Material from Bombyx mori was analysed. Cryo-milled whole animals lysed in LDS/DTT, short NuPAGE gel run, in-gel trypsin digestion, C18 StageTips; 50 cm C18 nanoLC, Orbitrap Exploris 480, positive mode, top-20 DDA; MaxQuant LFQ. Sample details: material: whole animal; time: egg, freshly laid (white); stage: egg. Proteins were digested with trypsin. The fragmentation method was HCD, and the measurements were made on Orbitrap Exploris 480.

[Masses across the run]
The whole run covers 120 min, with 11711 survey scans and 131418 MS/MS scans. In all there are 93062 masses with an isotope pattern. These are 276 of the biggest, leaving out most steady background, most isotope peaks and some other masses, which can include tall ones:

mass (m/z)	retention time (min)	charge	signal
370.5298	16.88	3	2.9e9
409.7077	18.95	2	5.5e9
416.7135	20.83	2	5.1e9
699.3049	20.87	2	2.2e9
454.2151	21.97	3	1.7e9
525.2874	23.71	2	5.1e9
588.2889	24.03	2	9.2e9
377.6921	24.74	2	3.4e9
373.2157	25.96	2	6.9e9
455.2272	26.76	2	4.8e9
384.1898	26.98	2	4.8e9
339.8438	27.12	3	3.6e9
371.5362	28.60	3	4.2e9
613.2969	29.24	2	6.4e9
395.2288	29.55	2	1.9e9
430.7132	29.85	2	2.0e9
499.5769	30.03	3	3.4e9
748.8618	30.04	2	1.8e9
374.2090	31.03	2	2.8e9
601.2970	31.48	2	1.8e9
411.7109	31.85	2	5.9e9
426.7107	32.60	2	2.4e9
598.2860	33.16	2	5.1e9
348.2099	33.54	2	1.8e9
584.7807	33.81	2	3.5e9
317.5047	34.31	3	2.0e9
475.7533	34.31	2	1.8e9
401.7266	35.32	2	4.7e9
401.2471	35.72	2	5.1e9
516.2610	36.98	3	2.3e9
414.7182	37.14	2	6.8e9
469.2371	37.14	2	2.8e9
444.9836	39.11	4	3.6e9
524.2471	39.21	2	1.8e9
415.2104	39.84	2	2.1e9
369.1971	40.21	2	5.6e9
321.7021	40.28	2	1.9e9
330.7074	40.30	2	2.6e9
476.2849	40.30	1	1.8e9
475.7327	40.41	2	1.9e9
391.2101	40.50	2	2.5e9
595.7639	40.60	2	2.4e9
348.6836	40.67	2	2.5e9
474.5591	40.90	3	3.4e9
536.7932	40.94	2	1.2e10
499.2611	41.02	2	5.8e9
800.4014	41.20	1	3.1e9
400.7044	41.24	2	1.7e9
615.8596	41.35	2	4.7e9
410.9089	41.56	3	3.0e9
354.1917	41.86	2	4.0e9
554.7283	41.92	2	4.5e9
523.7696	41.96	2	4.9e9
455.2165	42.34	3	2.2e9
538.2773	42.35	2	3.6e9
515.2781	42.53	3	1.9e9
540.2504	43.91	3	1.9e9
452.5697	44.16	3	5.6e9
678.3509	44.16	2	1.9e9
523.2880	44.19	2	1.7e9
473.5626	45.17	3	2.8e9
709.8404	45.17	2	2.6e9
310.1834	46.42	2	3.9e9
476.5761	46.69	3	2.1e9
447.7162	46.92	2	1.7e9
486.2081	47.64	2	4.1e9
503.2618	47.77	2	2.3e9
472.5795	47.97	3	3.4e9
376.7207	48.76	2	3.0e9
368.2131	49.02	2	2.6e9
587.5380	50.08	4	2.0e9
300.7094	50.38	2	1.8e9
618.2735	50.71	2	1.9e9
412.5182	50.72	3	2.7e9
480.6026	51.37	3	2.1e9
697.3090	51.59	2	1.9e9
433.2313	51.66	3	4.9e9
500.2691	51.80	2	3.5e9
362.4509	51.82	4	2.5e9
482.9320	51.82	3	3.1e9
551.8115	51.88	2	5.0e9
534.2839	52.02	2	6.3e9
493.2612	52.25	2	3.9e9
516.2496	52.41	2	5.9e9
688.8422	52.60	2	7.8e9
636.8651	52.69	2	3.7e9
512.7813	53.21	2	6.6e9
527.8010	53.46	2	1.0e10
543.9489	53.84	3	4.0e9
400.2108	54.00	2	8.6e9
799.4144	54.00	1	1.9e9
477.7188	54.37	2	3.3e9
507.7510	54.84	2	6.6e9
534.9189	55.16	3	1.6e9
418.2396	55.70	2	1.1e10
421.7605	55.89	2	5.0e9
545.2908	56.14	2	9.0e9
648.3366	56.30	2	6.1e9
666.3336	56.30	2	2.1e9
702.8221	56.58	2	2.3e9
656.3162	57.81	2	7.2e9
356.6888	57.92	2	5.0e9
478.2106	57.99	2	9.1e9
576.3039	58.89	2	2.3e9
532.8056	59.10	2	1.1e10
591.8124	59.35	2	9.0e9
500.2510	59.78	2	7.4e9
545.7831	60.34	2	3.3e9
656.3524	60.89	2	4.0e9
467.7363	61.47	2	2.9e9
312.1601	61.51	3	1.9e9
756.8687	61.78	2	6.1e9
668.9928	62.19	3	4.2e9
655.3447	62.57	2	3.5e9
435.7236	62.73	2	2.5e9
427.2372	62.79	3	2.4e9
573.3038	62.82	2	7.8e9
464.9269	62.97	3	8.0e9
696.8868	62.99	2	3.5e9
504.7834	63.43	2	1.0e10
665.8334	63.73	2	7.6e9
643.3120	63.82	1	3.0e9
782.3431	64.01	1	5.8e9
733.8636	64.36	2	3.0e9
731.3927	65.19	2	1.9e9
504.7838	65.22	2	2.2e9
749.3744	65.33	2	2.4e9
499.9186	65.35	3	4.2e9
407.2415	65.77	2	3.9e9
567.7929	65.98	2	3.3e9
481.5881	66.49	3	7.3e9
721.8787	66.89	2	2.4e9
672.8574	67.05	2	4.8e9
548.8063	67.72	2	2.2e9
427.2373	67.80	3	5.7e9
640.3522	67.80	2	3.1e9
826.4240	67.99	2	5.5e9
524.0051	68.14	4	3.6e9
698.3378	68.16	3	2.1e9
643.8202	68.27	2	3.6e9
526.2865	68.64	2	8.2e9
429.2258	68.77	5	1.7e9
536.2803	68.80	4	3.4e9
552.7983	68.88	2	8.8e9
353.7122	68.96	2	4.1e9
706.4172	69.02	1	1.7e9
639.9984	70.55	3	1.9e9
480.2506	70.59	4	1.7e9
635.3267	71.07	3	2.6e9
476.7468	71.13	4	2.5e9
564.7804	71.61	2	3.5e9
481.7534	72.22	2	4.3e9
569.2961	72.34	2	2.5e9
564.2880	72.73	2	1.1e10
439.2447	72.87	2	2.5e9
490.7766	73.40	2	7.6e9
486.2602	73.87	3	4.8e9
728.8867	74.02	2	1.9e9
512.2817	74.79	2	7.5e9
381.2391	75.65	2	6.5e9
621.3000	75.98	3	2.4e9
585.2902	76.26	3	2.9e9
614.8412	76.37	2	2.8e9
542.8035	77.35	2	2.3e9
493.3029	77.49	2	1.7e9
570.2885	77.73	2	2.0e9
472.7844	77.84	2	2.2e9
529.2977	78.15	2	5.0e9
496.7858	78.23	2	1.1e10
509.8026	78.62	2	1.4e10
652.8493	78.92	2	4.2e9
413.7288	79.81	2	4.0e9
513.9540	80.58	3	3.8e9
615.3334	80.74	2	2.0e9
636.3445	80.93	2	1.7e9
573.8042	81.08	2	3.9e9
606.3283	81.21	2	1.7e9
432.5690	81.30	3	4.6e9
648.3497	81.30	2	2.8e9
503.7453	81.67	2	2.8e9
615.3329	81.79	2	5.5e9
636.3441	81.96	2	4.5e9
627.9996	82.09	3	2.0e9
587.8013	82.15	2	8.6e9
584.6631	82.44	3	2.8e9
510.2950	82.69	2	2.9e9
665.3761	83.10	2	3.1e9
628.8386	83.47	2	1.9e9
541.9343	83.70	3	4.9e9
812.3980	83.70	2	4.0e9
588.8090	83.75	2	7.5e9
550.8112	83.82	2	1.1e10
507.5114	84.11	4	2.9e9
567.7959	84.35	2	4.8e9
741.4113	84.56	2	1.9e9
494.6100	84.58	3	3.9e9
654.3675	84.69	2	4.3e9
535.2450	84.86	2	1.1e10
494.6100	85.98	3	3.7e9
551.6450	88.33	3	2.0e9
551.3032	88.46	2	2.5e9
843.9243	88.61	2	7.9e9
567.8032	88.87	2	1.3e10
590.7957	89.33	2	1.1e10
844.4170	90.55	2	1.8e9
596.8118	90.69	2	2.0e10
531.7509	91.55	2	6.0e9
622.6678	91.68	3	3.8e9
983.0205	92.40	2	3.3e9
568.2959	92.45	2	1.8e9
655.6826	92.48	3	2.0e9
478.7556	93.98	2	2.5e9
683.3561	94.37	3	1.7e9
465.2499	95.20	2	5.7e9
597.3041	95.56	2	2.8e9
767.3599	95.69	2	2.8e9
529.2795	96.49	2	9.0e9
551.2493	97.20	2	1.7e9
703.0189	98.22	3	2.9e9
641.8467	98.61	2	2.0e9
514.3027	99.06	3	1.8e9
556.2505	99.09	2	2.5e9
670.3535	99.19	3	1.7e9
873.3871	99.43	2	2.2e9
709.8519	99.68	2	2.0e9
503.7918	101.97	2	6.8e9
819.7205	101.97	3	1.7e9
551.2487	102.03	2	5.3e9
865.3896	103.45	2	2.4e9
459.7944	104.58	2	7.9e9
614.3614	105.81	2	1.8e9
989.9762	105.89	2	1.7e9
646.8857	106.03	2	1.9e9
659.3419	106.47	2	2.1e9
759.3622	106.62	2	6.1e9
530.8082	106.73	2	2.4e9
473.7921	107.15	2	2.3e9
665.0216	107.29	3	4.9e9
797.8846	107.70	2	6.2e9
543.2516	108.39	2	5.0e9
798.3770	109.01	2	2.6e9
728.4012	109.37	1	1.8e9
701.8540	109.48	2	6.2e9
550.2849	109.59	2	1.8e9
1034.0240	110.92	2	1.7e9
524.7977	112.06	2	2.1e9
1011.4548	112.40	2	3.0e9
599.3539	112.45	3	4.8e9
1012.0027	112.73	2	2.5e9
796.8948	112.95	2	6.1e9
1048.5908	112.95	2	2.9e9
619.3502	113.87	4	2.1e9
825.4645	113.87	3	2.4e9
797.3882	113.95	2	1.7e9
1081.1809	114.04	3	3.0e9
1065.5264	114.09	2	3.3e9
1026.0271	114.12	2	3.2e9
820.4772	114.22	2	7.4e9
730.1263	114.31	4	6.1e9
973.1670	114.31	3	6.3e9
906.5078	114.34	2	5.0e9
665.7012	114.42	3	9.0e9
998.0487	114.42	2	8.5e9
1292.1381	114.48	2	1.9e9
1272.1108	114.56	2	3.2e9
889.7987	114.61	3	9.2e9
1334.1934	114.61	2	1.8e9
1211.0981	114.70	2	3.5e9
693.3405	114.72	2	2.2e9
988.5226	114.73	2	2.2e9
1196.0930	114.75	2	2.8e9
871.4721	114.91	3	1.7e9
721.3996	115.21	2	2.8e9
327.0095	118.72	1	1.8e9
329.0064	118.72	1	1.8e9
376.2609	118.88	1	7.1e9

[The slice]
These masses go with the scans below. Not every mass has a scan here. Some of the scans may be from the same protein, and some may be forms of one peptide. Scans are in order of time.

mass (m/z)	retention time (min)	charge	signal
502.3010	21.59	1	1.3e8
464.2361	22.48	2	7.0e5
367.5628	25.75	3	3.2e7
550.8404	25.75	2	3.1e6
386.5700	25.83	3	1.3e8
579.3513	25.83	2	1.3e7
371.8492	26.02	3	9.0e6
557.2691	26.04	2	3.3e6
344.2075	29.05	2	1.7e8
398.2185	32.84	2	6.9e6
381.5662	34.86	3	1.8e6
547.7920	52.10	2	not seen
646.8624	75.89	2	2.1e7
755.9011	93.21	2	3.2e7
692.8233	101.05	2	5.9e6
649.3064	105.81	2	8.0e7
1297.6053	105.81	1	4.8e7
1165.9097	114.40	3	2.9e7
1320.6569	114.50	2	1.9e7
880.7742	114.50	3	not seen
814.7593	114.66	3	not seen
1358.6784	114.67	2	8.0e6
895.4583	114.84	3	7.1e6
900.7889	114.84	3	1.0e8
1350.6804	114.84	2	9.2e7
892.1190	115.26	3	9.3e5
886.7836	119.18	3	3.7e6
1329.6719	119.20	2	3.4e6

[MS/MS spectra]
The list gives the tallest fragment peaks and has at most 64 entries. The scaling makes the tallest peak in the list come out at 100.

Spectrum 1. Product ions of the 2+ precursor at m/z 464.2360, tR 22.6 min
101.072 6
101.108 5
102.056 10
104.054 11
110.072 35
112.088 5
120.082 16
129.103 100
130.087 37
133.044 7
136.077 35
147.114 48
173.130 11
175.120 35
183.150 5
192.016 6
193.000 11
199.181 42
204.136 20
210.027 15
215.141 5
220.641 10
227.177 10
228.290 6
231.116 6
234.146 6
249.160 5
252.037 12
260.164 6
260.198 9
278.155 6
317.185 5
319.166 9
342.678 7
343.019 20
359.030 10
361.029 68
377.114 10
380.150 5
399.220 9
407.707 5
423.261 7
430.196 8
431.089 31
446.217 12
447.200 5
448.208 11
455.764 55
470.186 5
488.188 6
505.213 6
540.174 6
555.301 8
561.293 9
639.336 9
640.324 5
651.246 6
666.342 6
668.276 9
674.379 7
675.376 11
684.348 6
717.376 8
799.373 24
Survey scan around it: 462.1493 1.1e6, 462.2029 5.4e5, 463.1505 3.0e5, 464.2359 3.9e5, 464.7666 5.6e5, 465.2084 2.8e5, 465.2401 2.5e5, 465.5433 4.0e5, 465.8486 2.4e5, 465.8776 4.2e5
Peak identities: 147.11 = y1, 260.20 = y2, 423.26 = y3, 639.34 = y5, 799.37 = y6, 505.21 = b4, 668.28 = b5, 129.10 = y1-H2O, 130.09 = y1-NH3, 488.19 = b4-NH3, 651.25 = b5-NH3, 101.11 = a1, 377.11 = internal C(cam)SE, 380.15 = internal SEY, 102.06 = imm. E, 133.04 = imm. C(cam), 136.08 = imm. Y
Proposed sequence: KC(cam)SEYLK (fairly high)

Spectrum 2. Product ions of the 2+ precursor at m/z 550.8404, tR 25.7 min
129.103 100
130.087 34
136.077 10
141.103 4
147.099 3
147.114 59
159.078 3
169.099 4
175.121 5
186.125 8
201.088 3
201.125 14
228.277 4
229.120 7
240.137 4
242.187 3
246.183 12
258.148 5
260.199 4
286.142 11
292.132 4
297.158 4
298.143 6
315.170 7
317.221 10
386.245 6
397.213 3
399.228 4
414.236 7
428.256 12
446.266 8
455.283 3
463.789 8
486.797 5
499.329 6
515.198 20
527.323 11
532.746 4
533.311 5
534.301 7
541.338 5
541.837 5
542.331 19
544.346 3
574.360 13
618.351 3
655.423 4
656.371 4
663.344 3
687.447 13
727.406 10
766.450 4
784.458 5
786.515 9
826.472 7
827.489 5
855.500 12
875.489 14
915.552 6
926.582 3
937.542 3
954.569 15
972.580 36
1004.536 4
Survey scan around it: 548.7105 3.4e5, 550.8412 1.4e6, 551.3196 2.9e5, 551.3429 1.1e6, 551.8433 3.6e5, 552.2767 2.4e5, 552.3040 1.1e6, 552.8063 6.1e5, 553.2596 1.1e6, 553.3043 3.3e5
Peak identities: 147.11 = y1, 246.18 = y2, 317.22 = y3, 446.27 = y4, 574.36 = y5, 687.45 = y6, 786.52 = y7, 915.55 = y8, 972.58 = y9, 486.80 = y9^2, 186.13 = b2, 315.17 = b3, 414.24 = b4, 527.32 = b5, 655.42 = b6, 784.46 = b7, 855.50 = b8, 428.26 = b8^2, 954.57 = b9, 129.10 = y1-H2O, 130.09 = y1-NH3, 169.10 = b2-NH3, 297.16 = b3-H2O, 298.14 = b3-NH3, 397.21 = b4-NH3, 766.45 = b7-H2O, 937.54 = b9-NH3, 386.25 = a4, 499.33 = a5, 541.84 = prec-H2O^2, 542.33 = prec-NH3^2, 201.09 = internal EA, 201.13 = internal EV-CO, 229.12 = internal EV, 240.14 = internal KE-H2O, 242.19 = internal IK, 258.15 = internal KE, 286.14 = internal GEV, 399.23 = internal GEVI
Proposed sequence: KGEVIKEAVK (high)

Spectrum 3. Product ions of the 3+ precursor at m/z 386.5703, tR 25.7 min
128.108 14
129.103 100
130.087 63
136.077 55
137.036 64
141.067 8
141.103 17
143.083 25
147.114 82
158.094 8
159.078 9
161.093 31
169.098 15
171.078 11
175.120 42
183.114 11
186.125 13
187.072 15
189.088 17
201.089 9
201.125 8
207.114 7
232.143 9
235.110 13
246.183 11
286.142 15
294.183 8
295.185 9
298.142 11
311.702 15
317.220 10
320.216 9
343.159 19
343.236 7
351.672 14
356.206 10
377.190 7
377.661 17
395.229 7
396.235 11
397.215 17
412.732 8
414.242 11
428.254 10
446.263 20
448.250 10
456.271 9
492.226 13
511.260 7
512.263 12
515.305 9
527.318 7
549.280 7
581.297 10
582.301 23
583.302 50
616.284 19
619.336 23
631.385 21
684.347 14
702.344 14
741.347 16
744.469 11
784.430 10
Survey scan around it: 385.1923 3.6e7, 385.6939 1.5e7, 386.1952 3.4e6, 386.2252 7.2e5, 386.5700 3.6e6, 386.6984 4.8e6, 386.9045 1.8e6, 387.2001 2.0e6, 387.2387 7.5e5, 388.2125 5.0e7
Against scan 2, the neutral mass is about 57.02 Da heavier. Recurring here: that scan's b2, b4, b5, y1, y2, y3 and y4. Shifted by that mass, divided by the ion's charge: that scan's y5 to 631.39, y6 to 744.47, y9^2 to 515.31.
Peak identities: 147.11 = y1, 246.18 = y2, 317.22 = y3, 446.26 = y4, 631.39 = y5, 744.47 = y6, 515.31 = y9^2, 186.13 = b2, 414.24 = b4, 527.32 = b5, 129.10 = y1-H2O, 130.09 = y1-NH3, 428.25 = y4-H2O, 169.10 = b2-NH3, 298.14 = b3-NH3, 397.22 = b4-NH3, 412.73 = b7-NH3^2, 448.25 = b8-NH3^2, 286.14 = internal GEV
Proposed sequence: KGEVIK(cam)EAVK (fairly high)

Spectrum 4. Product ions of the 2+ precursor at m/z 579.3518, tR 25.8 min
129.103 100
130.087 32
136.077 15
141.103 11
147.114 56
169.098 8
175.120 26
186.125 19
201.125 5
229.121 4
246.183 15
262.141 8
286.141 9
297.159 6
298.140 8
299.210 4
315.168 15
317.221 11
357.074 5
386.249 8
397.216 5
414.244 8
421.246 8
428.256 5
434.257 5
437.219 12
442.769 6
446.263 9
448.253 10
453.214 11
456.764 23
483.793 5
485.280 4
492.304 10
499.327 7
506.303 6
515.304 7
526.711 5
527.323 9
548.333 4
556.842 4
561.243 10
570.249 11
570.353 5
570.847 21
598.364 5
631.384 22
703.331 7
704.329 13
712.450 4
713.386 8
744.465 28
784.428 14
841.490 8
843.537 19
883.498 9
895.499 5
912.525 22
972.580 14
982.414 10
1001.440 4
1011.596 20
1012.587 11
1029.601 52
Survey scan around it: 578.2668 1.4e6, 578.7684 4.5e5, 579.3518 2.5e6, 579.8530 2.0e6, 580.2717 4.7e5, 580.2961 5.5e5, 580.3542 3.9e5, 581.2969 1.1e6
The same neutral mass as scan 3, in a different charge state and at about the same time. The peaks in common include scan 3's b5, y1, y2, y3, y4, y5, y6 and y9^2.
Peak identities: 147.11 = y1, 246.18 = y2, 317.22 = y3, 446.26 = y4, 631.38 = y5, 744.47 = y6, 843.54 = y7, 972.58 = y8, 1029.60 = y9, 515.30 = y9^2, 186.13 = b2, 315.17 = b3, 527.32 = b5, 841.49 = b7, 421.25 = b7^2, 912.53 = b8, 456.76 = b8^2, 1011.60 = b9, 506.30 = b9^2, 129.10 = y1-H2O, 130.09 = y1-NH3, 299.21 = y3-H2O, 428.26 = y4-H2O, 169.10 = b2-NH3, 297.16 = b3-H2O, 298.14 = b3-NH3, 895.50 = b8-NH3, 448.25 = b8-NH3^2, 499.33 = a5, 570.35 = prec-H2O^2, 201.13 = internal EV-CO, 229.12 = internal EV, 286.14 = internal GEV
Proposed sequence: KGEVIK(cam)EAVK (medium)

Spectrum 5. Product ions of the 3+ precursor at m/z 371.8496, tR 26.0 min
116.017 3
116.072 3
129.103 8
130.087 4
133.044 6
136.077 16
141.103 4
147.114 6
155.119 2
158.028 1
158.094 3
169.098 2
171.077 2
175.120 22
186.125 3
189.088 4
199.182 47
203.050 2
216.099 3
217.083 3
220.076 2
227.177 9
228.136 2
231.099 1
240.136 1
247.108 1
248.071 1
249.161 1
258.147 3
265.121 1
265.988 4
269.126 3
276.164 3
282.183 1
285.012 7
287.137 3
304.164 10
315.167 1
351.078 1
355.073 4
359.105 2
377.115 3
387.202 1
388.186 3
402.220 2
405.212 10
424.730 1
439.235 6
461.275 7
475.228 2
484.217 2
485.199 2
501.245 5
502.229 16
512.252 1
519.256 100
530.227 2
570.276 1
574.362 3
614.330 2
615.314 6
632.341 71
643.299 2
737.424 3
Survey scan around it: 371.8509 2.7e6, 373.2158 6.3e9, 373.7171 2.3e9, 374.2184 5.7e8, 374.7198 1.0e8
Peak identities: 147.11 = y1, 461.28 = y3, 574.36 = y4, 737.42 = y5, 248.07 = b2, 377.12 = b3, 484.22 = b7^2, 129.10 = y1-H2O, 130.09 = y1-NH3, 258.15 = y2-H2O, 424.73 = y6-H2O^2, 359.11 = b3-H2O, 133.04 = a1, 220.08 = a2, 136.08 = imm. Y
Proposed sequence: C(cam)SEYLK(cam)EK (low)

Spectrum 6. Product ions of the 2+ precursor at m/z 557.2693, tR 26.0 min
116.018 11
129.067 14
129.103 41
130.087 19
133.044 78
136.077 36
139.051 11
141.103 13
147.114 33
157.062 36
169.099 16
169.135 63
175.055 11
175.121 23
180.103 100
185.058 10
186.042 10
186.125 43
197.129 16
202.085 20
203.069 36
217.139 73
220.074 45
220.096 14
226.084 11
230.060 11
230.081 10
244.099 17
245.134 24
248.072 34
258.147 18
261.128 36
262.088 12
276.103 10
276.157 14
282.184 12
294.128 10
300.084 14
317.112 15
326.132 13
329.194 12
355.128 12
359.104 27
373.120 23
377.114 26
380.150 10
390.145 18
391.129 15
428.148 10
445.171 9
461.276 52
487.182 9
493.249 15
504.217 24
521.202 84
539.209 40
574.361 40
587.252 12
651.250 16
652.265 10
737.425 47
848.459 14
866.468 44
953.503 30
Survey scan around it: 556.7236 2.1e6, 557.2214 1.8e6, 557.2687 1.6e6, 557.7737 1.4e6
Peak identities: 147.11 = y1, 276.16 = y2, 461.28 = y3, 574.36 = y4, 737.43 = y5, 866.47 = y6, 953.50 = y7, 248.07 = b2, 377.11 = b3, 129.10 = y1-H2O, 130.09 = y1-NH3, 258.15 = y2-H2O, 848.46 = y6-H2O, 230.06 = b2-H2O, 359.10 = b3-H2O, 133.04 = a1, 220.07 = a2, 380.15 = internal SEY, 136.08 = imm. Y
Proposed sequence: C(cam)SEYLK(cam)EK (medium)

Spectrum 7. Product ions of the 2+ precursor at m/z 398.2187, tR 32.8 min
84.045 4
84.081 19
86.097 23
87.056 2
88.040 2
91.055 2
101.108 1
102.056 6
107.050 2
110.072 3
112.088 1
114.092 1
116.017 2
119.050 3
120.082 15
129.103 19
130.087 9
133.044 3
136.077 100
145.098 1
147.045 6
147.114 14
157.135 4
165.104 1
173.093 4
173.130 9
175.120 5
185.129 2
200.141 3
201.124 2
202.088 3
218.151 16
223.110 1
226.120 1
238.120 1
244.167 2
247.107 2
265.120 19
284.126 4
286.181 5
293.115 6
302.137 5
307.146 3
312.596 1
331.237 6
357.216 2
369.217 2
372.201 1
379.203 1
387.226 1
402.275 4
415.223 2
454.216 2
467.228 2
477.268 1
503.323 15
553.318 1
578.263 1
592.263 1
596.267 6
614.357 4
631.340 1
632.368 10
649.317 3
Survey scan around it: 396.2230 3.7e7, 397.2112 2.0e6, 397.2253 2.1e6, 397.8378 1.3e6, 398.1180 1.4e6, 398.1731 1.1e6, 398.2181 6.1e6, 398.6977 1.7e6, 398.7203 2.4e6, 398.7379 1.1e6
Peak identities: 147.11 = y1, 218.15 = y2, 331.24 = y3, 402.28 = y4, 503.32 = y5, 632.37 = y6, 293.12 = b2, 129.10 = y1-H2O, 130.09 = y1-NH3, 200.14 = y2-H2O, 201.12 = y2-NH3, 614.36 = y6-H2O, 265.12 = a2, 145.10 = internal TA-CO, 157.14 = internal AI-CO, 173.09 = internal TA, 185.13 = internal AI, 284.13 = internal ETA-H2O, 286.18 = internal TAI, 302.14 = internal ETA, 357.22 = internal TAIA, 415.22 = internal ETAI, 84.05 = imm. E-H2O, 84.08 = imm. K-NH3, 86.10 = imm. L/I, 101.11 = imm. K, 102.06 = imm. E, 136.08 = imm. Y
Proposed sequence: YETAIAK (high)

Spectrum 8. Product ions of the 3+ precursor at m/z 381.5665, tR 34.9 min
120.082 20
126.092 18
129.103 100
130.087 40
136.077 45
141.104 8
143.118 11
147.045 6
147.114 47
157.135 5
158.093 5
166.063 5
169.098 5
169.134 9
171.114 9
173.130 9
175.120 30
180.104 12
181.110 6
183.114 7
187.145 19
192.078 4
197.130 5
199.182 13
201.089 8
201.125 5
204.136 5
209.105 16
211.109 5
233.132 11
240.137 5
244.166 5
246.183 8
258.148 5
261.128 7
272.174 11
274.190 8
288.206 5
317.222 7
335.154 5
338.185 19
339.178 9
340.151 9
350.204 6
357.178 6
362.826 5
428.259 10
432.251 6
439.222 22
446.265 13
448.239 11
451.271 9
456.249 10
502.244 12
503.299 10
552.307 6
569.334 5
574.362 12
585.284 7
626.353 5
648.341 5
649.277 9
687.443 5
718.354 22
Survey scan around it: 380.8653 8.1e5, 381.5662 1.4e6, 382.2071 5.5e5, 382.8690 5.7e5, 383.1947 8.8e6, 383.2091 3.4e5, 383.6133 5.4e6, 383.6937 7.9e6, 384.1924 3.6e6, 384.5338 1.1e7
Relative to scan 3, this peptide measures about 15.01 Da lighter. The peaks in common include scan 3's y1, y2, y3 and y4. Moved by the same mass: scan 3's b2 to 171.11 (b1 here).
Peak identities: 147.11 = y1, 246.18 = y2, 317.22 = y3, 446.27 = y4, 574.36 = y5, 687.44 = y6, 171.11 = b1, 357.18 = b3, 456.25 = b4, 569.33 = b5, 129.10 = y1-H2O, 130.09 = y1-NH3, 428.26 = y4-H2O, 211.11 = b2-NH3, 340.15 = b3-NH3, 439.22 = b4-NH3, 552.31 = b5-NH3, 143.12 = a1
Proposed sequence: (ac)-KGEVIKEAVK (fairly high)

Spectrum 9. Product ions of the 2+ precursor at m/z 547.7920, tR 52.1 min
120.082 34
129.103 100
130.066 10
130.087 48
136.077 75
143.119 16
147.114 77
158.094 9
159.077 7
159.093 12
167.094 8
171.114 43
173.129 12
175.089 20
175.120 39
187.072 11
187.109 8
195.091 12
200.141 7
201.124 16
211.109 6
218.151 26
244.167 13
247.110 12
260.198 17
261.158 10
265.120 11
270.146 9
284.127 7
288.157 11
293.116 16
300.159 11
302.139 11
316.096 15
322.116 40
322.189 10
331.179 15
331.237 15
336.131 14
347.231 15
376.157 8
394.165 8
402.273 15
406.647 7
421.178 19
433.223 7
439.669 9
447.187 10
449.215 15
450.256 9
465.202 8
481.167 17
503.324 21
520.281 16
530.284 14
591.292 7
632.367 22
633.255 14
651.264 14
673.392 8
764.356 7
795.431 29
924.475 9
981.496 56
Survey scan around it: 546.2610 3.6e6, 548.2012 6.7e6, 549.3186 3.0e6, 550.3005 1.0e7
Compared with scan 7, the neutral mass is about 299.15 Da heavier. Shared peaks include scan 7's y1, y2, y3, y4, y5 and y6.
Peak identities: 147.11 = y1, 218.15 = y2, 331.24 = y3, 402.27 = y4, 503.32 = y5, 632.37 = y6, 795.43 = y7, 924.48 = y8, 981.50 = y9, 171.11 = b2, 300.16 = b3, 764.36 = b7, 129.10 = y1-H2O, 130.09 = y1-NH3, 200.14 = y2-H2O, 201.12 = y2-NH3, 143.12 = a2, 159.08 = internal GE-CO, 187.07 = internal GE, 265.12 = internal EY-CO, 284.13 = internal ETA-H2O, 293.12 = internal EY, 302.14 = internal ETA, 394.17 = internal YET, 465.20 = internal YETA, 136.08 = imm. Y
Proposed sequence: IGEYETAIAK (high)

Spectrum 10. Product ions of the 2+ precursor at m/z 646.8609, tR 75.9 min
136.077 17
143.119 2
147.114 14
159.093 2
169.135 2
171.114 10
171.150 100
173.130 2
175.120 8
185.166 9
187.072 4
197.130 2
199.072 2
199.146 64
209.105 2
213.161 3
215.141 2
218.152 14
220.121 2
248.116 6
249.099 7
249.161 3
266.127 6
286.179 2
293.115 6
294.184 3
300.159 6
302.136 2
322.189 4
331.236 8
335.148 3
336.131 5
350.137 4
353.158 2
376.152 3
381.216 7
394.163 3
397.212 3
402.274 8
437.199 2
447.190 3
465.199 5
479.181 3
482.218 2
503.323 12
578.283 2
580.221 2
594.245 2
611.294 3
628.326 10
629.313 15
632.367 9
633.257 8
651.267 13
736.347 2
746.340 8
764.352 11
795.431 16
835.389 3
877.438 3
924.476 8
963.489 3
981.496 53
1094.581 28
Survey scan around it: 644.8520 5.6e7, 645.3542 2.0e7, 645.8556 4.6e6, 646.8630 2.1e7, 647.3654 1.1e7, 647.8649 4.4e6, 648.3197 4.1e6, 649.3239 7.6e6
Against scan 9, the neutral mass is about 198.14 Da heavier. Recurring here: that scan's y2, y3, y4, y5, y6, y7, y8 and y9.
Peak identities: 147.11 = y1, 218.15 = y2, 331.24 = y3, 402.27 = y4, 503.32 = y5, 632.37 = y6, 795.43 = y7, 924.48 = y8, 981.50 = y9, 1094.58 = y10, 199.15 = b2, 963.49 = y9-H2O, 171.15 = a2, 143.12 = internal IG-CO, 171.11 = internal IG, 185.17 = internal VI-CO, 187.07 = internal GE, 213.16 = internal VI, 286.18 = internal TAI, 293.12 = internal EY, 300.16 = internal IGE, 302.14 = internal ETA, 350.14 = internal GEY, 376.15 = internal YET-H2O, 394.16 = internal YET, 465.20 = internal YETA, 479.18 = internal GEYE, 136.08 = imm. Y
Proposed sequence: VVIGEYETAIAK (high)

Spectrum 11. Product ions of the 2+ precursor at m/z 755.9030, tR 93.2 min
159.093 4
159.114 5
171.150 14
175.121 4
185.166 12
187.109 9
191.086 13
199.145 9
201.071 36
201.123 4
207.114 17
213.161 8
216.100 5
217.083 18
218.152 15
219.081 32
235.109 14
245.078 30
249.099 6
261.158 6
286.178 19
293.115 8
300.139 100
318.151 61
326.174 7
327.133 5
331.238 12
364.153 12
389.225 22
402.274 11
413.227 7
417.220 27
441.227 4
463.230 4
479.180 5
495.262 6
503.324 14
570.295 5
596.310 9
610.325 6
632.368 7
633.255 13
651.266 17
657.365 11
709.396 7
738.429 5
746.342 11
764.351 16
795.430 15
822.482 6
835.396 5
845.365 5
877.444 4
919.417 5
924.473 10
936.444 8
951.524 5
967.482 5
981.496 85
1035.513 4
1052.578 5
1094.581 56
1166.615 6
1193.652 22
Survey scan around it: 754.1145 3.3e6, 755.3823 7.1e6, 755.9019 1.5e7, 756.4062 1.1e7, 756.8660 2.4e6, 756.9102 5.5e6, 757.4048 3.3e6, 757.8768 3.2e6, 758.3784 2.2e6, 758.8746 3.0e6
Compared with scan 10, this peptide measures about 218.08 Da heavier. Recurring here: scan 10's y3, y4, y5, y6, y7, y8, y9 and y10. Moved by the same mass: that scan's b2 to 417.22 (b4 here).
Peak identities: 218.15 = y2, 331.24 = y3, 402.27 = y4, 503.32 = y5, 632.37 = y6, 795.43 = y7, 924.47 = y8, 981.50 = y9, 1094.58 = y10, 1193.65 = y11, 219.08 = b2, 318.15 = b3, 417.22 = b4, 201.12 = y2-NH3, 201.07 = b2-H2O, 300.14 = b3-H2O, 191.09 = a2, 389.23 = a4, 159.11 = internal SV-CO, 171.15 = internal VV-CO, 185.17 = internal VI-CO, 187.11 = internal SV, 199.15 = internal VV, 213.16 = internal VI, 286.18 = internal SVV, 293.12 = internal EY, 479.18 = internal GEYE
Proposed sequence: MSVVIGEYETAIAK (high)

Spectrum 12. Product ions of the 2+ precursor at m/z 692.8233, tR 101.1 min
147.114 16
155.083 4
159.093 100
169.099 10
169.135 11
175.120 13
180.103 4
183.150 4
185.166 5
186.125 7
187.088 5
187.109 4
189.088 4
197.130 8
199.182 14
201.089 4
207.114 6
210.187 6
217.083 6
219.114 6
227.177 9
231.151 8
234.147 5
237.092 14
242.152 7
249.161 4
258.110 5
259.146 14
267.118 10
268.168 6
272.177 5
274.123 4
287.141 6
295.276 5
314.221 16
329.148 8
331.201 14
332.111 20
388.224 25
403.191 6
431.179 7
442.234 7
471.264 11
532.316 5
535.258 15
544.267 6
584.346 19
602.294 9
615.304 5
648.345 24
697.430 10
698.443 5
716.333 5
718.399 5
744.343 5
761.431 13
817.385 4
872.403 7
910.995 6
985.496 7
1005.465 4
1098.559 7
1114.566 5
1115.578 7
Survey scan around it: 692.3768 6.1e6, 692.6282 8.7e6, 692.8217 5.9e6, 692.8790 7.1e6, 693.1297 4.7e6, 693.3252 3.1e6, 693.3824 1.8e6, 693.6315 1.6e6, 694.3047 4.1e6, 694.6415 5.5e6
Peak identities: 237.09 = y2, 217.08 = b2, 332.11 = b3, 431.18 = b4, 544.27 = b5, 615.30 = b6, 744.34 = b7, 872.40 = b8, 985.50 = b9, 189.09 = a2
Proposed sequence: TDDVLAEQLYMS (fairly high)

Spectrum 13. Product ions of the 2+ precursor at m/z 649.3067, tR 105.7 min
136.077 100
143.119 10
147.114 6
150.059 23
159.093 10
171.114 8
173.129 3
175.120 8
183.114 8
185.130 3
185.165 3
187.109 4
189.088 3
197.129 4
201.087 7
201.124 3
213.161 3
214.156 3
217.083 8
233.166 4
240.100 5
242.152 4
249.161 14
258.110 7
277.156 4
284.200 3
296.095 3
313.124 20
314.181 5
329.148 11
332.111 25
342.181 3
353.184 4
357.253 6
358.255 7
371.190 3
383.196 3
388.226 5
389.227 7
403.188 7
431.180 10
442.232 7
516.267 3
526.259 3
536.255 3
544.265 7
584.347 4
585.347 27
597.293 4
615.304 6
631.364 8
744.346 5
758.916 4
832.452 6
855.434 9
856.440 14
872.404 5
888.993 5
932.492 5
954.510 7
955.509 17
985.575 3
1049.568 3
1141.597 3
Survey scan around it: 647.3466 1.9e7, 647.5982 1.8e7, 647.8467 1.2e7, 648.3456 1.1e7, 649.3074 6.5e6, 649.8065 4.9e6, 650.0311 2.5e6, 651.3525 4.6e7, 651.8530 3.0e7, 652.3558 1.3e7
Compared with scan 12, this peptide measures about 87.03 Da lighter. The peaks in common include that scan's b2, b3, b4, b5, b6, b7 and b8. Moved by the same mass: scan 12's y2 to 150.06 (y1 here).
Peak identities: 150.06 = y1, 313.12 = y2, 217.08 = b2, 332.11 = b3, 431.18 = b4, 544.27 = b5, 615.30 = b6, 744.35 = b7, 872.40 = b8, 536.26 = y4-H2O, 526.26 = b5-H2O, 597.29 = b6-H2O, 189.09 = a2, 403.19 = a4, 516.27 = a5, 185.13 = internal LA, 185.17 = internal VL-CO, 201.09 = internal AE, 213.16 = internal VL, 214.16 = internal QL-CO, 240.10 = internal EQ-H2O, 242.15 = internal QL, 249.16 = internal LY-CO, 258.11 = internal EQ, 277.16 = internal LY, 284.20 = internal VLA, 329.15 = internal AEQ, 442.23 = internal LAEQ, 136.08 = imm. Y
Proposed sequence: TDDVLAEQLYM (high)

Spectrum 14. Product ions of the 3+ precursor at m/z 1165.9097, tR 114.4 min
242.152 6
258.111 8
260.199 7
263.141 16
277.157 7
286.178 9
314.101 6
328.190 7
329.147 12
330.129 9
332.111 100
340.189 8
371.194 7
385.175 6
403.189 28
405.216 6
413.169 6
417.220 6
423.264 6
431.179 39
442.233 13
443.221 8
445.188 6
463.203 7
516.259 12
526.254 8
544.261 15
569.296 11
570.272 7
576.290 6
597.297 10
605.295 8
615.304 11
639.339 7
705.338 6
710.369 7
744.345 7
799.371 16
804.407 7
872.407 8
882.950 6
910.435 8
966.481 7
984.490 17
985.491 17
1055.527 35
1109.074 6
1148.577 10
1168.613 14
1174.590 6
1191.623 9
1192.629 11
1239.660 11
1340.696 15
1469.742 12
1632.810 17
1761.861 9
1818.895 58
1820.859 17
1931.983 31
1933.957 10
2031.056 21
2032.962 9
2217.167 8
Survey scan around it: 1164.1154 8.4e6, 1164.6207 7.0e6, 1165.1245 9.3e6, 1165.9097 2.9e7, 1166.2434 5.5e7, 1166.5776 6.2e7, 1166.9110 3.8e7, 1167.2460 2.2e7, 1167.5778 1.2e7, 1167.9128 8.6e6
Compared with scan 12, this peptide measures about 2111.08 Da heavier. The peaks in common include scan 12's b3, b4, b5, b6, b7, b8 and b9.
Peak identities: 260.20 = y2, 423.26 = y3, 639.34 = y5, 799.37 = y6, 984.49 = y7, 1055.53 = y8, 1168.61 = y9, 1239.66 = y10, 1340.70 = y11, 1469.74 = y12, 1632.81 = y13, 1761.86 = y14, 966.48 = y16^2, 1109.07 = y19^2, 1174.59 = y20^2, 332.11 = b3, 431.18 = b4, 544.26 = b5, 615.30 = b6, 744.35 = b7, 872.41 = b8, 985.49 = b9, 576.29 = y9-NH3^2, 314.10 = b3-H2O, 413.17 = b4-H2O, 526.25 = b5-H2O, 597.30 = b6-H2O, 403.19 = a4, 242.15 = internal QL, 258.11 = internal EQ, 277.16 = internal LY, 286.18 = internal SVV, 328.19 = internal DVL, 329.15 = internal AEQ, 371.19 = internal EQL, 405.22 = internal QLY, 417.22 = internal MSVV, 442.23 = internal LAEQ
Proposed sequence: TDDVLAEQLYMSVVIGEYETAIAK(cam)C(cam)SEYLK (fairly high)

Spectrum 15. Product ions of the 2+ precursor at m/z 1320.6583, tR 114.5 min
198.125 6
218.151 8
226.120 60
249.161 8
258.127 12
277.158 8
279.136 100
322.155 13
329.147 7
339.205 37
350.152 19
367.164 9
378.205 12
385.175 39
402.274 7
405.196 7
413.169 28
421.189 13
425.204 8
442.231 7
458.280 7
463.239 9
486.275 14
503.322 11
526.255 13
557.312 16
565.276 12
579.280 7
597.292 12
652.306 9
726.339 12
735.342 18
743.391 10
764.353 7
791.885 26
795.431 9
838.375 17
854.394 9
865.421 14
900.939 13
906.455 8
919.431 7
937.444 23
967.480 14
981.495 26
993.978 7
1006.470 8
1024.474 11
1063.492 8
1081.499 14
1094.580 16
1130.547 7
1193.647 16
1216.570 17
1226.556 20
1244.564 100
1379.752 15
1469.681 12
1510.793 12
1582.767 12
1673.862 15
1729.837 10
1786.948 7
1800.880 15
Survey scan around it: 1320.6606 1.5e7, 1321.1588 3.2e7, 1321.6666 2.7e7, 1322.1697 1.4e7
Peak identities: 218.15 = y2, 402.27 = y4, 503.32 = y5, 795.43 = y7, 981.50 = y9, 1094.58 = y10, 1193.65 = y11, 1379.75 = y13, 1510.79 = y14, 1673.86 = y15, 1786.95 = y16, 413.17 = b4, 526.26 = b5, 597.29 = b6, 726.34 = b7, 854.39 = b8, 967.48 = b9, 1130.55 = b10, 906.46 = y8-H2O, 579.28 = b6-H2O, 1244.56 = b11-NH3, 385.18 = a4, 329.15 = internal AEQ, 425.20 = internal D(-h2o)DVL, 442.23 = internal LAEQ
Proposed sequence: TD(-h2o)DVLAEQLYMSVVIGEYETAIAK (very low); alternatively TDD(-h2o)VLAEQLYMSVVIGEYETAIAK (very low); alternatively T(-h2o)DDVLAEQLYMSVVIGEYETAIAK (very low)
Same sequence; the site is what is uncertain.

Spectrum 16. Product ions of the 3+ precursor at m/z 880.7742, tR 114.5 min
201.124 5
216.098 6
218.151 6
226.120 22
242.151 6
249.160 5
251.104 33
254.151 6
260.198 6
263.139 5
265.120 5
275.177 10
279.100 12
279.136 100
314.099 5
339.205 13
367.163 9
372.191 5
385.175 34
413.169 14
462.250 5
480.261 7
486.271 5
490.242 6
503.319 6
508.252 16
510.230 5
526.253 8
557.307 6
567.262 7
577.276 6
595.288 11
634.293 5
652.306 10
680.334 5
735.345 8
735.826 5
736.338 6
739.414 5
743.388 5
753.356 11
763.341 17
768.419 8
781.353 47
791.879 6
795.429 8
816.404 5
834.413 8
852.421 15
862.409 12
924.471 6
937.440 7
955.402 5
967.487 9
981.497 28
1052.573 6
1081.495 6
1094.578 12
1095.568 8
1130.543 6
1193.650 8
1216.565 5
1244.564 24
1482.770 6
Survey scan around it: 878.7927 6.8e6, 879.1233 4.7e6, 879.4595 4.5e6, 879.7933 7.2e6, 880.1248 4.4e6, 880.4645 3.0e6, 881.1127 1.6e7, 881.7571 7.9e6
Peak identities: 218.15 = y2, 503.32 = y5, 795.43 = y7, 924.47 = y8, 981.50 = y9, 1094.58 = y10, 1193.65 = y11, 314.10 = b3, 413.17 = b4, 526.25 = b5, 967.49 = b9, 1130.54 = b10, 201.12 = y2-NH3, 1244.56 = b11-NH3, 385.18 = a4
Proposed sequence: TD(-h2o)DVLAEQLYMSVVIGEYETAIAK (very low); alternatively TDD(-h2o)VLAEQLYMSVVIGEYETAIAK (very low); alternatively T(-h2o)DDVLAEQLYMSVVIGEYETAIAK (very low)
Same sequence; the site is what is uncertain.

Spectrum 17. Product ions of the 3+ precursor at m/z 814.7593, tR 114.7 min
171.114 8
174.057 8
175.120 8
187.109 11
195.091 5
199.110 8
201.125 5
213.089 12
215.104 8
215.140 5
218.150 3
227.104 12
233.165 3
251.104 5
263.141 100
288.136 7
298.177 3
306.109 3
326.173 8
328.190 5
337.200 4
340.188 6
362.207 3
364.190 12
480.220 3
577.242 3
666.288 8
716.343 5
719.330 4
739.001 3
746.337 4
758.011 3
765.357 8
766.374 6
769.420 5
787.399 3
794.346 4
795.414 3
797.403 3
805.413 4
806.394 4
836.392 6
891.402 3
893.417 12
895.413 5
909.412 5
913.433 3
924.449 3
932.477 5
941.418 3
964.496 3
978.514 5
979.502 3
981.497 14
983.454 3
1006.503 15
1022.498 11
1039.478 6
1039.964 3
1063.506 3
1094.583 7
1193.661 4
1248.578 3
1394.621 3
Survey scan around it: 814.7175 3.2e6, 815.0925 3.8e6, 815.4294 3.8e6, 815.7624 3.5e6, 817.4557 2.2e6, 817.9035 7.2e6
Compared with scan 11, this peptide measures about 931.46 Da heavier. Recurring here: scan 11's y2, y7, y9, y10 and y11.
Peak identities: 218.15 = y2, 795.41 = y7, 981.50 = y9, 1094.58 = y10, 1193.66 = y11, 215.10 = b2, 328.19 = b3, 769.42 = b7, 932.48 = b8, 1063.51 = b9, 201.13 = y2-NH3, 187.11 = a2
Proposed sequence: DVLAEQLYMSVVIGEYETAIAK (fairly high)

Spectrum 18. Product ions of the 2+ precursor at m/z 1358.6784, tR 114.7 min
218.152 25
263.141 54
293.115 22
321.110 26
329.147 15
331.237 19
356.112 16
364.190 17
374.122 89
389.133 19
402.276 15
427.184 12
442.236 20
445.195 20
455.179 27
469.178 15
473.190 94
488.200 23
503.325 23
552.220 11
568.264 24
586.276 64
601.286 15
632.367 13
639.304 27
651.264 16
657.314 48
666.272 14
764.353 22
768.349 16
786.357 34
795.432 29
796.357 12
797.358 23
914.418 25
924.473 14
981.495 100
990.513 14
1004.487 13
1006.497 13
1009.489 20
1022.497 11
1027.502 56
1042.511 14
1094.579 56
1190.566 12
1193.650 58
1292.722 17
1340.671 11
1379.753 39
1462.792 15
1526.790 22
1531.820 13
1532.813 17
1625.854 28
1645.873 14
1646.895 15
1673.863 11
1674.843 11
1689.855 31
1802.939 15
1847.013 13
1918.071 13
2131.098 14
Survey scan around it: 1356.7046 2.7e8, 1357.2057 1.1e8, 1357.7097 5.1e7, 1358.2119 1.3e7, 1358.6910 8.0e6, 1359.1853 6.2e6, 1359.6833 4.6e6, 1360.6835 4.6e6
Relative to scan 17, this peptide measures about 274.09 Da heavier. Recurring here: scan 17's y2, y7, y9, y10 and y11.
Peak identities: 218.15 = y2, 331.24 = y3, 402.28 = y4, 503.33 = y5, 632.37 = y6, 795.43 = y7, 924.47 = y8, 981.50 = y9, 1094.58 = y10, 1193.65 = y11, 1292.72 = y12, 1379.75 = y13, 1526.79 = y14, 1689.86 = y15, 1802.94 = y16, 2131.10 = y19, 374.12 = b3, 473.19 = b4, 586.28 = b5, 657.31 = b6, 786.36 = b7, 914.42 = b8, 1027.50 = b9, 1190.57 = b10, 1462.79 = y14-CH4SO, 1625.85 = y15-CH4SO, 356.11 = b3-H2O, 455.18 = b4-H2O, 568.26 = b5-H2O, 639.30 = b6-H2O, 768.35 = b7-H2O, 1009.49 = b9-H2O, 445.20 = a4, 293.12 = internal EY, 329.15 = internal AEQ, 442.24 = internal LAEQ
Proposed sequence: (ac)-TDDVLAEQLYM(ox)SVVIGEYETAIAK (fairly high)

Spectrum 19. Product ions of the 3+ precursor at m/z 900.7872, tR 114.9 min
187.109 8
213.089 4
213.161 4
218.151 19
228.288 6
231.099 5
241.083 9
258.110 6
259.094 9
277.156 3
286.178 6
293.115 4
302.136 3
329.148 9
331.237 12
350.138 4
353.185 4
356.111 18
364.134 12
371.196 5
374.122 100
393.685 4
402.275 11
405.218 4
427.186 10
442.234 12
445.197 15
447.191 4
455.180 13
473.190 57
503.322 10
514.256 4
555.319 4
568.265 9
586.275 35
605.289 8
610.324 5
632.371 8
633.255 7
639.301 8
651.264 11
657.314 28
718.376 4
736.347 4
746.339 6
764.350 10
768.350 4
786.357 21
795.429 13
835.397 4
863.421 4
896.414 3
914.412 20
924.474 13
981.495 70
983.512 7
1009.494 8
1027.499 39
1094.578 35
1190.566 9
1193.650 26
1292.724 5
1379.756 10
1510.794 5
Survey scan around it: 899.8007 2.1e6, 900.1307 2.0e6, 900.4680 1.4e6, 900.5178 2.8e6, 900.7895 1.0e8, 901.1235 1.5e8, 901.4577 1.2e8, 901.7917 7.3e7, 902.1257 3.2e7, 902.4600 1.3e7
Compared with scan 18, the neutral mass is about 16.00 Da lighter. Recurring here: scan 18's y6, y7, y8, y9, y10, y11, y12 and y13. Shifted by that mass: that scan's y14 to 1510.79.
Peak identities: 218.15 = y2, 331.24 = y3, 402.28 = y4, 503.32 = y5, 632.37 = y6, 795.43 = y7, 924.47 = y8, 981.50 = y9, 1094.58 = y10, 1193.65 = y11, 1292.72 = y12, 1379.76 = y13, 1510.79 = y14, 259.09 = b2, 374.12 = b3, 473.19 = b4, 586.28 = b5, 657.31 = b6, 786.36 = b7, 914.41 = b8, 1027.50 = b9, 1190.57 = b10, 241.08 = b2-H2O, 356.11 = b3-H2O, 455.18 = b4-H2O, 568.27 = b5-H2O, 639.30 = b6-H2O, 768.35 = b7-H2O, 896.41 = b8-H2O, 1009.49 = b9-H2O, 231.10 = a2, 445.20 = a4, 187.11 = internal SV, 213.16 = internal VL, 258.11 = internal EQ, 277.16 = internal LY, 286.18 = internal SVV, 293.12 = internal EY, 302.14 = internal ETA, 329.15 = internal AEQ, 350.14 = internal GEY, 353.19 = internal EQL-H2O, 371.20 = internal EQL, 405.22 = internal QLY, 442.23 = internal LAEQ
Proposed sequence: (ac)-TDDVLAEQLYMSVVIGEYETAIAK (fairly high)

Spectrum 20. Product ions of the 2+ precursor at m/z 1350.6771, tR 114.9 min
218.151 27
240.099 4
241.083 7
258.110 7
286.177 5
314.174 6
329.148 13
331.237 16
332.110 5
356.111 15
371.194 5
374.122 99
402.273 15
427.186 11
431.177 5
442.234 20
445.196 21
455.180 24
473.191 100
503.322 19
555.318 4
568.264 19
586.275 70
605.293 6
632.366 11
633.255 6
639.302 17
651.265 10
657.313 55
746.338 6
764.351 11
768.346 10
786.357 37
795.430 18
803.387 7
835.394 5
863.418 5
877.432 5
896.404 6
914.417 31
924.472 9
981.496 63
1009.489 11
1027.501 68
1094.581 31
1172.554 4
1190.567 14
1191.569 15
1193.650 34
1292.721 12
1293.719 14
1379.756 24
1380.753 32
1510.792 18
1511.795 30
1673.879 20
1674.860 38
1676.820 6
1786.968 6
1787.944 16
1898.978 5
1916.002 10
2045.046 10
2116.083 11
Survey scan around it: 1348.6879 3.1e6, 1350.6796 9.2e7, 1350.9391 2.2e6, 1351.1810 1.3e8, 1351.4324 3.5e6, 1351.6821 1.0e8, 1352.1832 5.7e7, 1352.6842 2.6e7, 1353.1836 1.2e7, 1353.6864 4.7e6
Same neutral mass as scan 19, at another charge and at about the same time. Shared peaks include scan 19's y7, y8, y9, y10, y11, y12, y13 and y14.
Peak identities: 218.15 = y2, 331.24 = y3, 402.27 = y4, 503.32 = y5, 632.37 = y6, 795.43 = y7, 924.47 = y8, 981.50 = y9, 1094.58 = y10, 1193.65 = y11, 1292.72 = y12, 1379.76 = y13, 1510.79 = y14, 374.12 = b3, 473.19 = b4, 586.28 = b5, 657.31 = b6, 786.36 = b7, 914.42 = b8, 1027.50 = b9, 1190.57 = b10, 241.08 = b2-H2O, 356.11 = b3-H2O, 455.18 = b4-H2O, 568.26 = b5-H2O, 639.30 = b6-H2O, 768.35 = b7-H2O, 896.40 = b8-H2O, 1009.49 = b9-H2O, 1172.55 = b10-H2O, 445.20 = a4, 240.10 = internal EQ-H2O, 258.11 = internal EQ, 286.18 = internal SVV, 314.17 = internal LAE, 329.15 = internal AEQ, 371.19 = internal EQL, 442.23 = internal LAEQ, 1191.57 = b10 isotope, 1293.72 = y12 isotope, 1380.75 = y13 isotope, 1511.80 = y14 isotope
Proposed sequence: (ac)-TDDVLAEQLYMSVVIGEYETAIAK (fairly high)

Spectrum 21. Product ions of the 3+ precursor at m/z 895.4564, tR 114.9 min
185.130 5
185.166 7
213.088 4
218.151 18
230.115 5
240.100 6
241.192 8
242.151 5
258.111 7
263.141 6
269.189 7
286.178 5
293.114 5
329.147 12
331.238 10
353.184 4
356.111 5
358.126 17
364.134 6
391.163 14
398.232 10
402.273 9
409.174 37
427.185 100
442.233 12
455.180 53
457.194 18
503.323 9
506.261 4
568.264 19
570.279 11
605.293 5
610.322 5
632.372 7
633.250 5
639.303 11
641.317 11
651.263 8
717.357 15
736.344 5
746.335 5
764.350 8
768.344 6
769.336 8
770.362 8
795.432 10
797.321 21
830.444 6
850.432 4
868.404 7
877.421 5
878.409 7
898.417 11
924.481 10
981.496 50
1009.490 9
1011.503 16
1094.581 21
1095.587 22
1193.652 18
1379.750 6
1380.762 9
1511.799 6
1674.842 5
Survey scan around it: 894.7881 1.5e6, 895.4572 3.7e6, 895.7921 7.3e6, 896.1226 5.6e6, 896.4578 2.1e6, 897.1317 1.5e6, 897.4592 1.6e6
Compared with scan 20, this peptide measures about 15.99 Da lighter. Shared peaks include that scan's y5, y6, y7, y8, y9, y10, y11 and y13. Moved by the same mass: scan 20's b3 to 358.13, b4 to 457.19, b5 to 570.28, b6 to 641.32, b7 to 770.36.
Peak identities: 218.15 = y2, 331.24 = y3, 402.27 = y4, 503.32 = y5, 632.37 = y6, 795.43 = y7, 924.48 = y8, 981.50 = y9, 1094.58 = y10, 1193.65 = y11, 1379.75 = y13, 358.13 = b3, 457.19 = b4, 570.28 = b5, 641.32 = b6, 770.36 = b7, 898.42 = b8, 1011.50 = b9, 286.18 = internal SVV, 329.15 = internal AEQ, 442.23 = internal LAEQ, 1095.59 = y10 isotope, 1380.76 = y13 isotope
Proposed sequence: (+26)-TDDVLAEQLYMSVVIGEYETAIAK (fairly high)

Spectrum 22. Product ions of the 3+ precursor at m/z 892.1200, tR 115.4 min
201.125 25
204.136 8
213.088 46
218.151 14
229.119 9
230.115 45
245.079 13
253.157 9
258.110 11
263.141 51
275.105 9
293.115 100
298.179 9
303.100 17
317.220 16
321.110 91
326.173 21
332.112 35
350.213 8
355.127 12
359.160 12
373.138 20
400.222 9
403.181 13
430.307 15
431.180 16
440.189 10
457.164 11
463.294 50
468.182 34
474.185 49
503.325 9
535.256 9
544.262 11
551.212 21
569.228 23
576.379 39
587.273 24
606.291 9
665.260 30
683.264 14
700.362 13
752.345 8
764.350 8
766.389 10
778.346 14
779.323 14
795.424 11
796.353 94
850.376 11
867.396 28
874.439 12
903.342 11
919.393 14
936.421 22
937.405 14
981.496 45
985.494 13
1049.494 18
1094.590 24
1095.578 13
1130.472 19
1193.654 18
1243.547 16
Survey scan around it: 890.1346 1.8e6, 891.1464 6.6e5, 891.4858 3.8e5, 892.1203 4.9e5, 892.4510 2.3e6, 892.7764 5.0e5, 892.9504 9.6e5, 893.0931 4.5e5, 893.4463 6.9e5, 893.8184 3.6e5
Compared with scan 18, the neutral mass is about 42.00 Da lighter. Shared peaks include that scan's y2, y5, y7, y9, y10 and y11. Shifted by that mass: that scan's b3 to 332.11, b4 to 431.18, b5 to 544.26, b9 to 985.49.
Peak identities: 218.15 = y2, 503.33 = y5, 795.42 = y7, 981.50 = y9, 1094.59 = y10, 1193.65 = y11, 332.11 = b3, 431.18 = b4, 544.26 = b5, 985.49 = b9, 201.13 = y2-NH3
Proposed sequence: TDDVLAEQLYM(ox)SVVIGEYETAIAK (fairly high)

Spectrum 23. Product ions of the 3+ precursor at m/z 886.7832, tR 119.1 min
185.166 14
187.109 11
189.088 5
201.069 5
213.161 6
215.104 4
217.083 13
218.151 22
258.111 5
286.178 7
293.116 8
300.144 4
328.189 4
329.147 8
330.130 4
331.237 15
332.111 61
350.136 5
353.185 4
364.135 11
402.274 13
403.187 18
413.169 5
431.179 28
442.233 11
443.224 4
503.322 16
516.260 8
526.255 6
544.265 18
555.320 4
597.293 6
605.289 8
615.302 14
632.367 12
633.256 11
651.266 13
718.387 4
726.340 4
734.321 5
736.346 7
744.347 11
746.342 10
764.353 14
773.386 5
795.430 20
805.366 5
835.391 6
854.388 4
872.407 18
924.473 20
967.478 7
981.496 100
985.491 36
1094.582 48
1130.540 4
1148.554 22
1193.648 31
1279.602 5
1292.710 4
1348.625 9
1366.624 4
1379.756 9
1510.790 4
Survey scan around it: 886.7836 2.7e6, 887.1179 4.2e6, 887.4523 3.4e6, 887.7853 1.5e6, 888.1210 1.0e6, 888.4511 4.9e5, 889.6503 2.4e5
Compared with scan 22, the neutral mass is about 16.01 Da lighter. Shared peaks include that scan's b5, b9, y2, y5, y7, y9, y10 and y11.
Peak identities: 218.15 = y2, 331.24 = y3, 402.27 = y4, 503.32 = y5, 632.37 = y6, 795.43 = y7, 924.47 = y8, 981.50 = y9, 1094.58 = y10, 1193.65 = y11, 1292.71 = y12, 1379.76 = y13, 1510.79 = y14, 217.08 = b2, 332.11 = b3, 431.18 = b4, 544.27 = b5, 615.30 = b6, 744.35 = b7, 872.41 = b8, 985.49 = b9, 1148.55 = b10, 1279.60 = b11, 1366.62 = b12, 413.17 = b4-H2O, 526.26 = b5-H2O, 597.29 = b6-H2O, 726.34 = b7-H2O, 854.39 = b8-H2O, 967.48 = b9-H2O, 1130.54 = b10-H2O, 1348.63 = b12-H2O, 189.09 = a2, 403.19 = a4, 185.17 = internal VL-CO, 187.11 = internal SV, 213.16 = internal VL, 215.10 = internal DV, 258.11 = internal EQ, 286.18 = internal SVV, 293.12 = internal EY, 328.19 = internal DVL, 329.15 = internal AEQ, 330.13 = internal DDV, 350.14 = internal GEY, 442.23 = internal LAEQ
Proposed sequence: TDDVLAEQLYMSVVIGEYETAIAK (high)

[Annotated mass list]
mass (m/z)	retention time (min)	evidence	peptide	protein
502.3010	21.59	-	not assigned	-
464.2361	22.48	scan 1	KC(cam)SEYLK	Low molecular mass lipoprotein PBMHP-6 (P09334)
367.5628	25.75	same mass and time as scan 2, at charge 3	KGEVIKEAVK	Low molecular mass lipoprotein PBMHP-6 (P09334)
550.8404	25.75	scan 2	KGEVIKEAVK	Low molecular mass lipoprotein PBMHP-6 (P09334)
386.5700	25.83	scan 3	KGEVIK(cam)EAVK	Low molecular mass lipoprotein PBMHP-6 (P09334)
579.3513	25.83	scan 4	KGEVIK(cam)EAVK (uncertain)	Low molecular mass lipoprotein PBMHP-6 (P09334), if the peptide is right
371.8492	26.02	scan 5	C(cam)SEYLK(cam)EK (only a guess)	Low molecular mass lipoprotein PBMHP-6 (P09334), if the peptide is right
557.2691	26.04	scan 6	C(cam)SEYLK(cam)EK (uncertain)	Low molecular mass lipoprotein PBMHP-6 (P09334), if the peptide is right
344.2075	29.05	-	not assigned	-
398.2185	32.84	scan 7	YETAIAK	Low molecular mass lipoprotein PBMHP-6 (P09334)
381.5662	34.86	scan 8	(ac)-KGEVIKEAVK	Low molecular mass lipoprotein PBMHP-6 (P09334)
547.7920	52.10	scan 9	IGEYETAIAK	Low molecular mass lipoprotein PBMHP-6 (P09334)
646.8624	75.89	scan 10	VVIGEYETAIAK	Low molecular mass lipoprotein PBMHP-6 (P09334)
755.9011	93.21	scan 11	MSVVIGEYETAIAK	Low molecular mass lipoprotein PBMHP-6 (P09334)
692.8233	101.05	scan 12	TDDVLAEQLYMS	Low molecular mass lipoprotein PBMHP-6 (P09334)
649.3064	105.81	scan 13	TDDVLAEQLYM	Low molecular mass lipoprotein PBMHP-6 (P09334)
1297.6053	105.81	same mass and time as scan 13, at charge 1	TDDVLAEQLYM	Low molecular mass lipoprotein PBMHP-6 (P09334)
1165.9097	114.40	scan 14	TDDVLAEQLYMSVVIGEYETAIAK(cam)C(cam)SEYLK	Low molecular mass lipoprotein PBMHP-6 (P09334)
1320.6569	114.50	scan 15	TD(-h2o)DVLAEQLYMSVVIGEYETAIAK (site uncertain)	Low molecular mass lipoprotein PBMHP-6 (P09334)
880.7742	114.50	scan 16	TD(-h2o)DVLAEQLYMSVVIGEYETAIAK (site uncertain)	Low molecular mass lipoprotein PBMHP-6 (P09334)
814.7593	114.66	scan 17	DVLAEQLYMSVVIGEYETAIAK	Low molecular mass lipoprotein PBMHP-6 (P09334)
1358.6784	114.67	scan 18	(ac)-TDDVLAEQLYM(ox)SVVIGEYETAIAK	Low molecular mass lipoprotein PBMHP-6 (P09334)
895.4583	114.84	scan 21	(+26)-TDDVLAEQLYMSVVIGEYETAIAK	Low molecular mass lipoprotein PBMHP-6 (P09334)
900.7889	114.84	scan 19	(ac)-TDDVLAEQLYMSVVIGEYETAIAK	Low molecular mass lipoprotein PBMHP-6 (P09334)
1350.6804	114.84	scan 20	(ac)-TDDVLAEQLYMSVVIGEYETAIAK	Low molecular mass lipoprotein PBMHP-6 (P09334)
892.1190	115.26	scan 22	TDDVLAEQLYM(ox)SVVIGEYETAIAK	Low molecular mass lipoprotein PBMHP-6 (P09334)
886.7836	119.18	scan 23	TDDVLAEQLYMSVVIGEYETAIAK	Low molecular mass lipoprotein PBMHP-6 (P09334)
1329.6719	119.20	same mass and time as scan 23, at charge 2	TDDVLAEQLYMSVVIGEYETAIAK	Low molecular mass lipoprotein PBMHP-6 (P09334)

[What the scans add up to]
- Scans 1, 2, 3, 7, 8, 9, 10, 11, 12, 13, 14, 15, 16, 17, 18, 19, 20, 21, 22 and 23: 11 peptides of Low molecular mass lipoprotein PBMHP-6 (P09334). These scans cover residues 25-54 and 57-66 of its 256 residues. Scans 4, 5 and 6 may belong here too.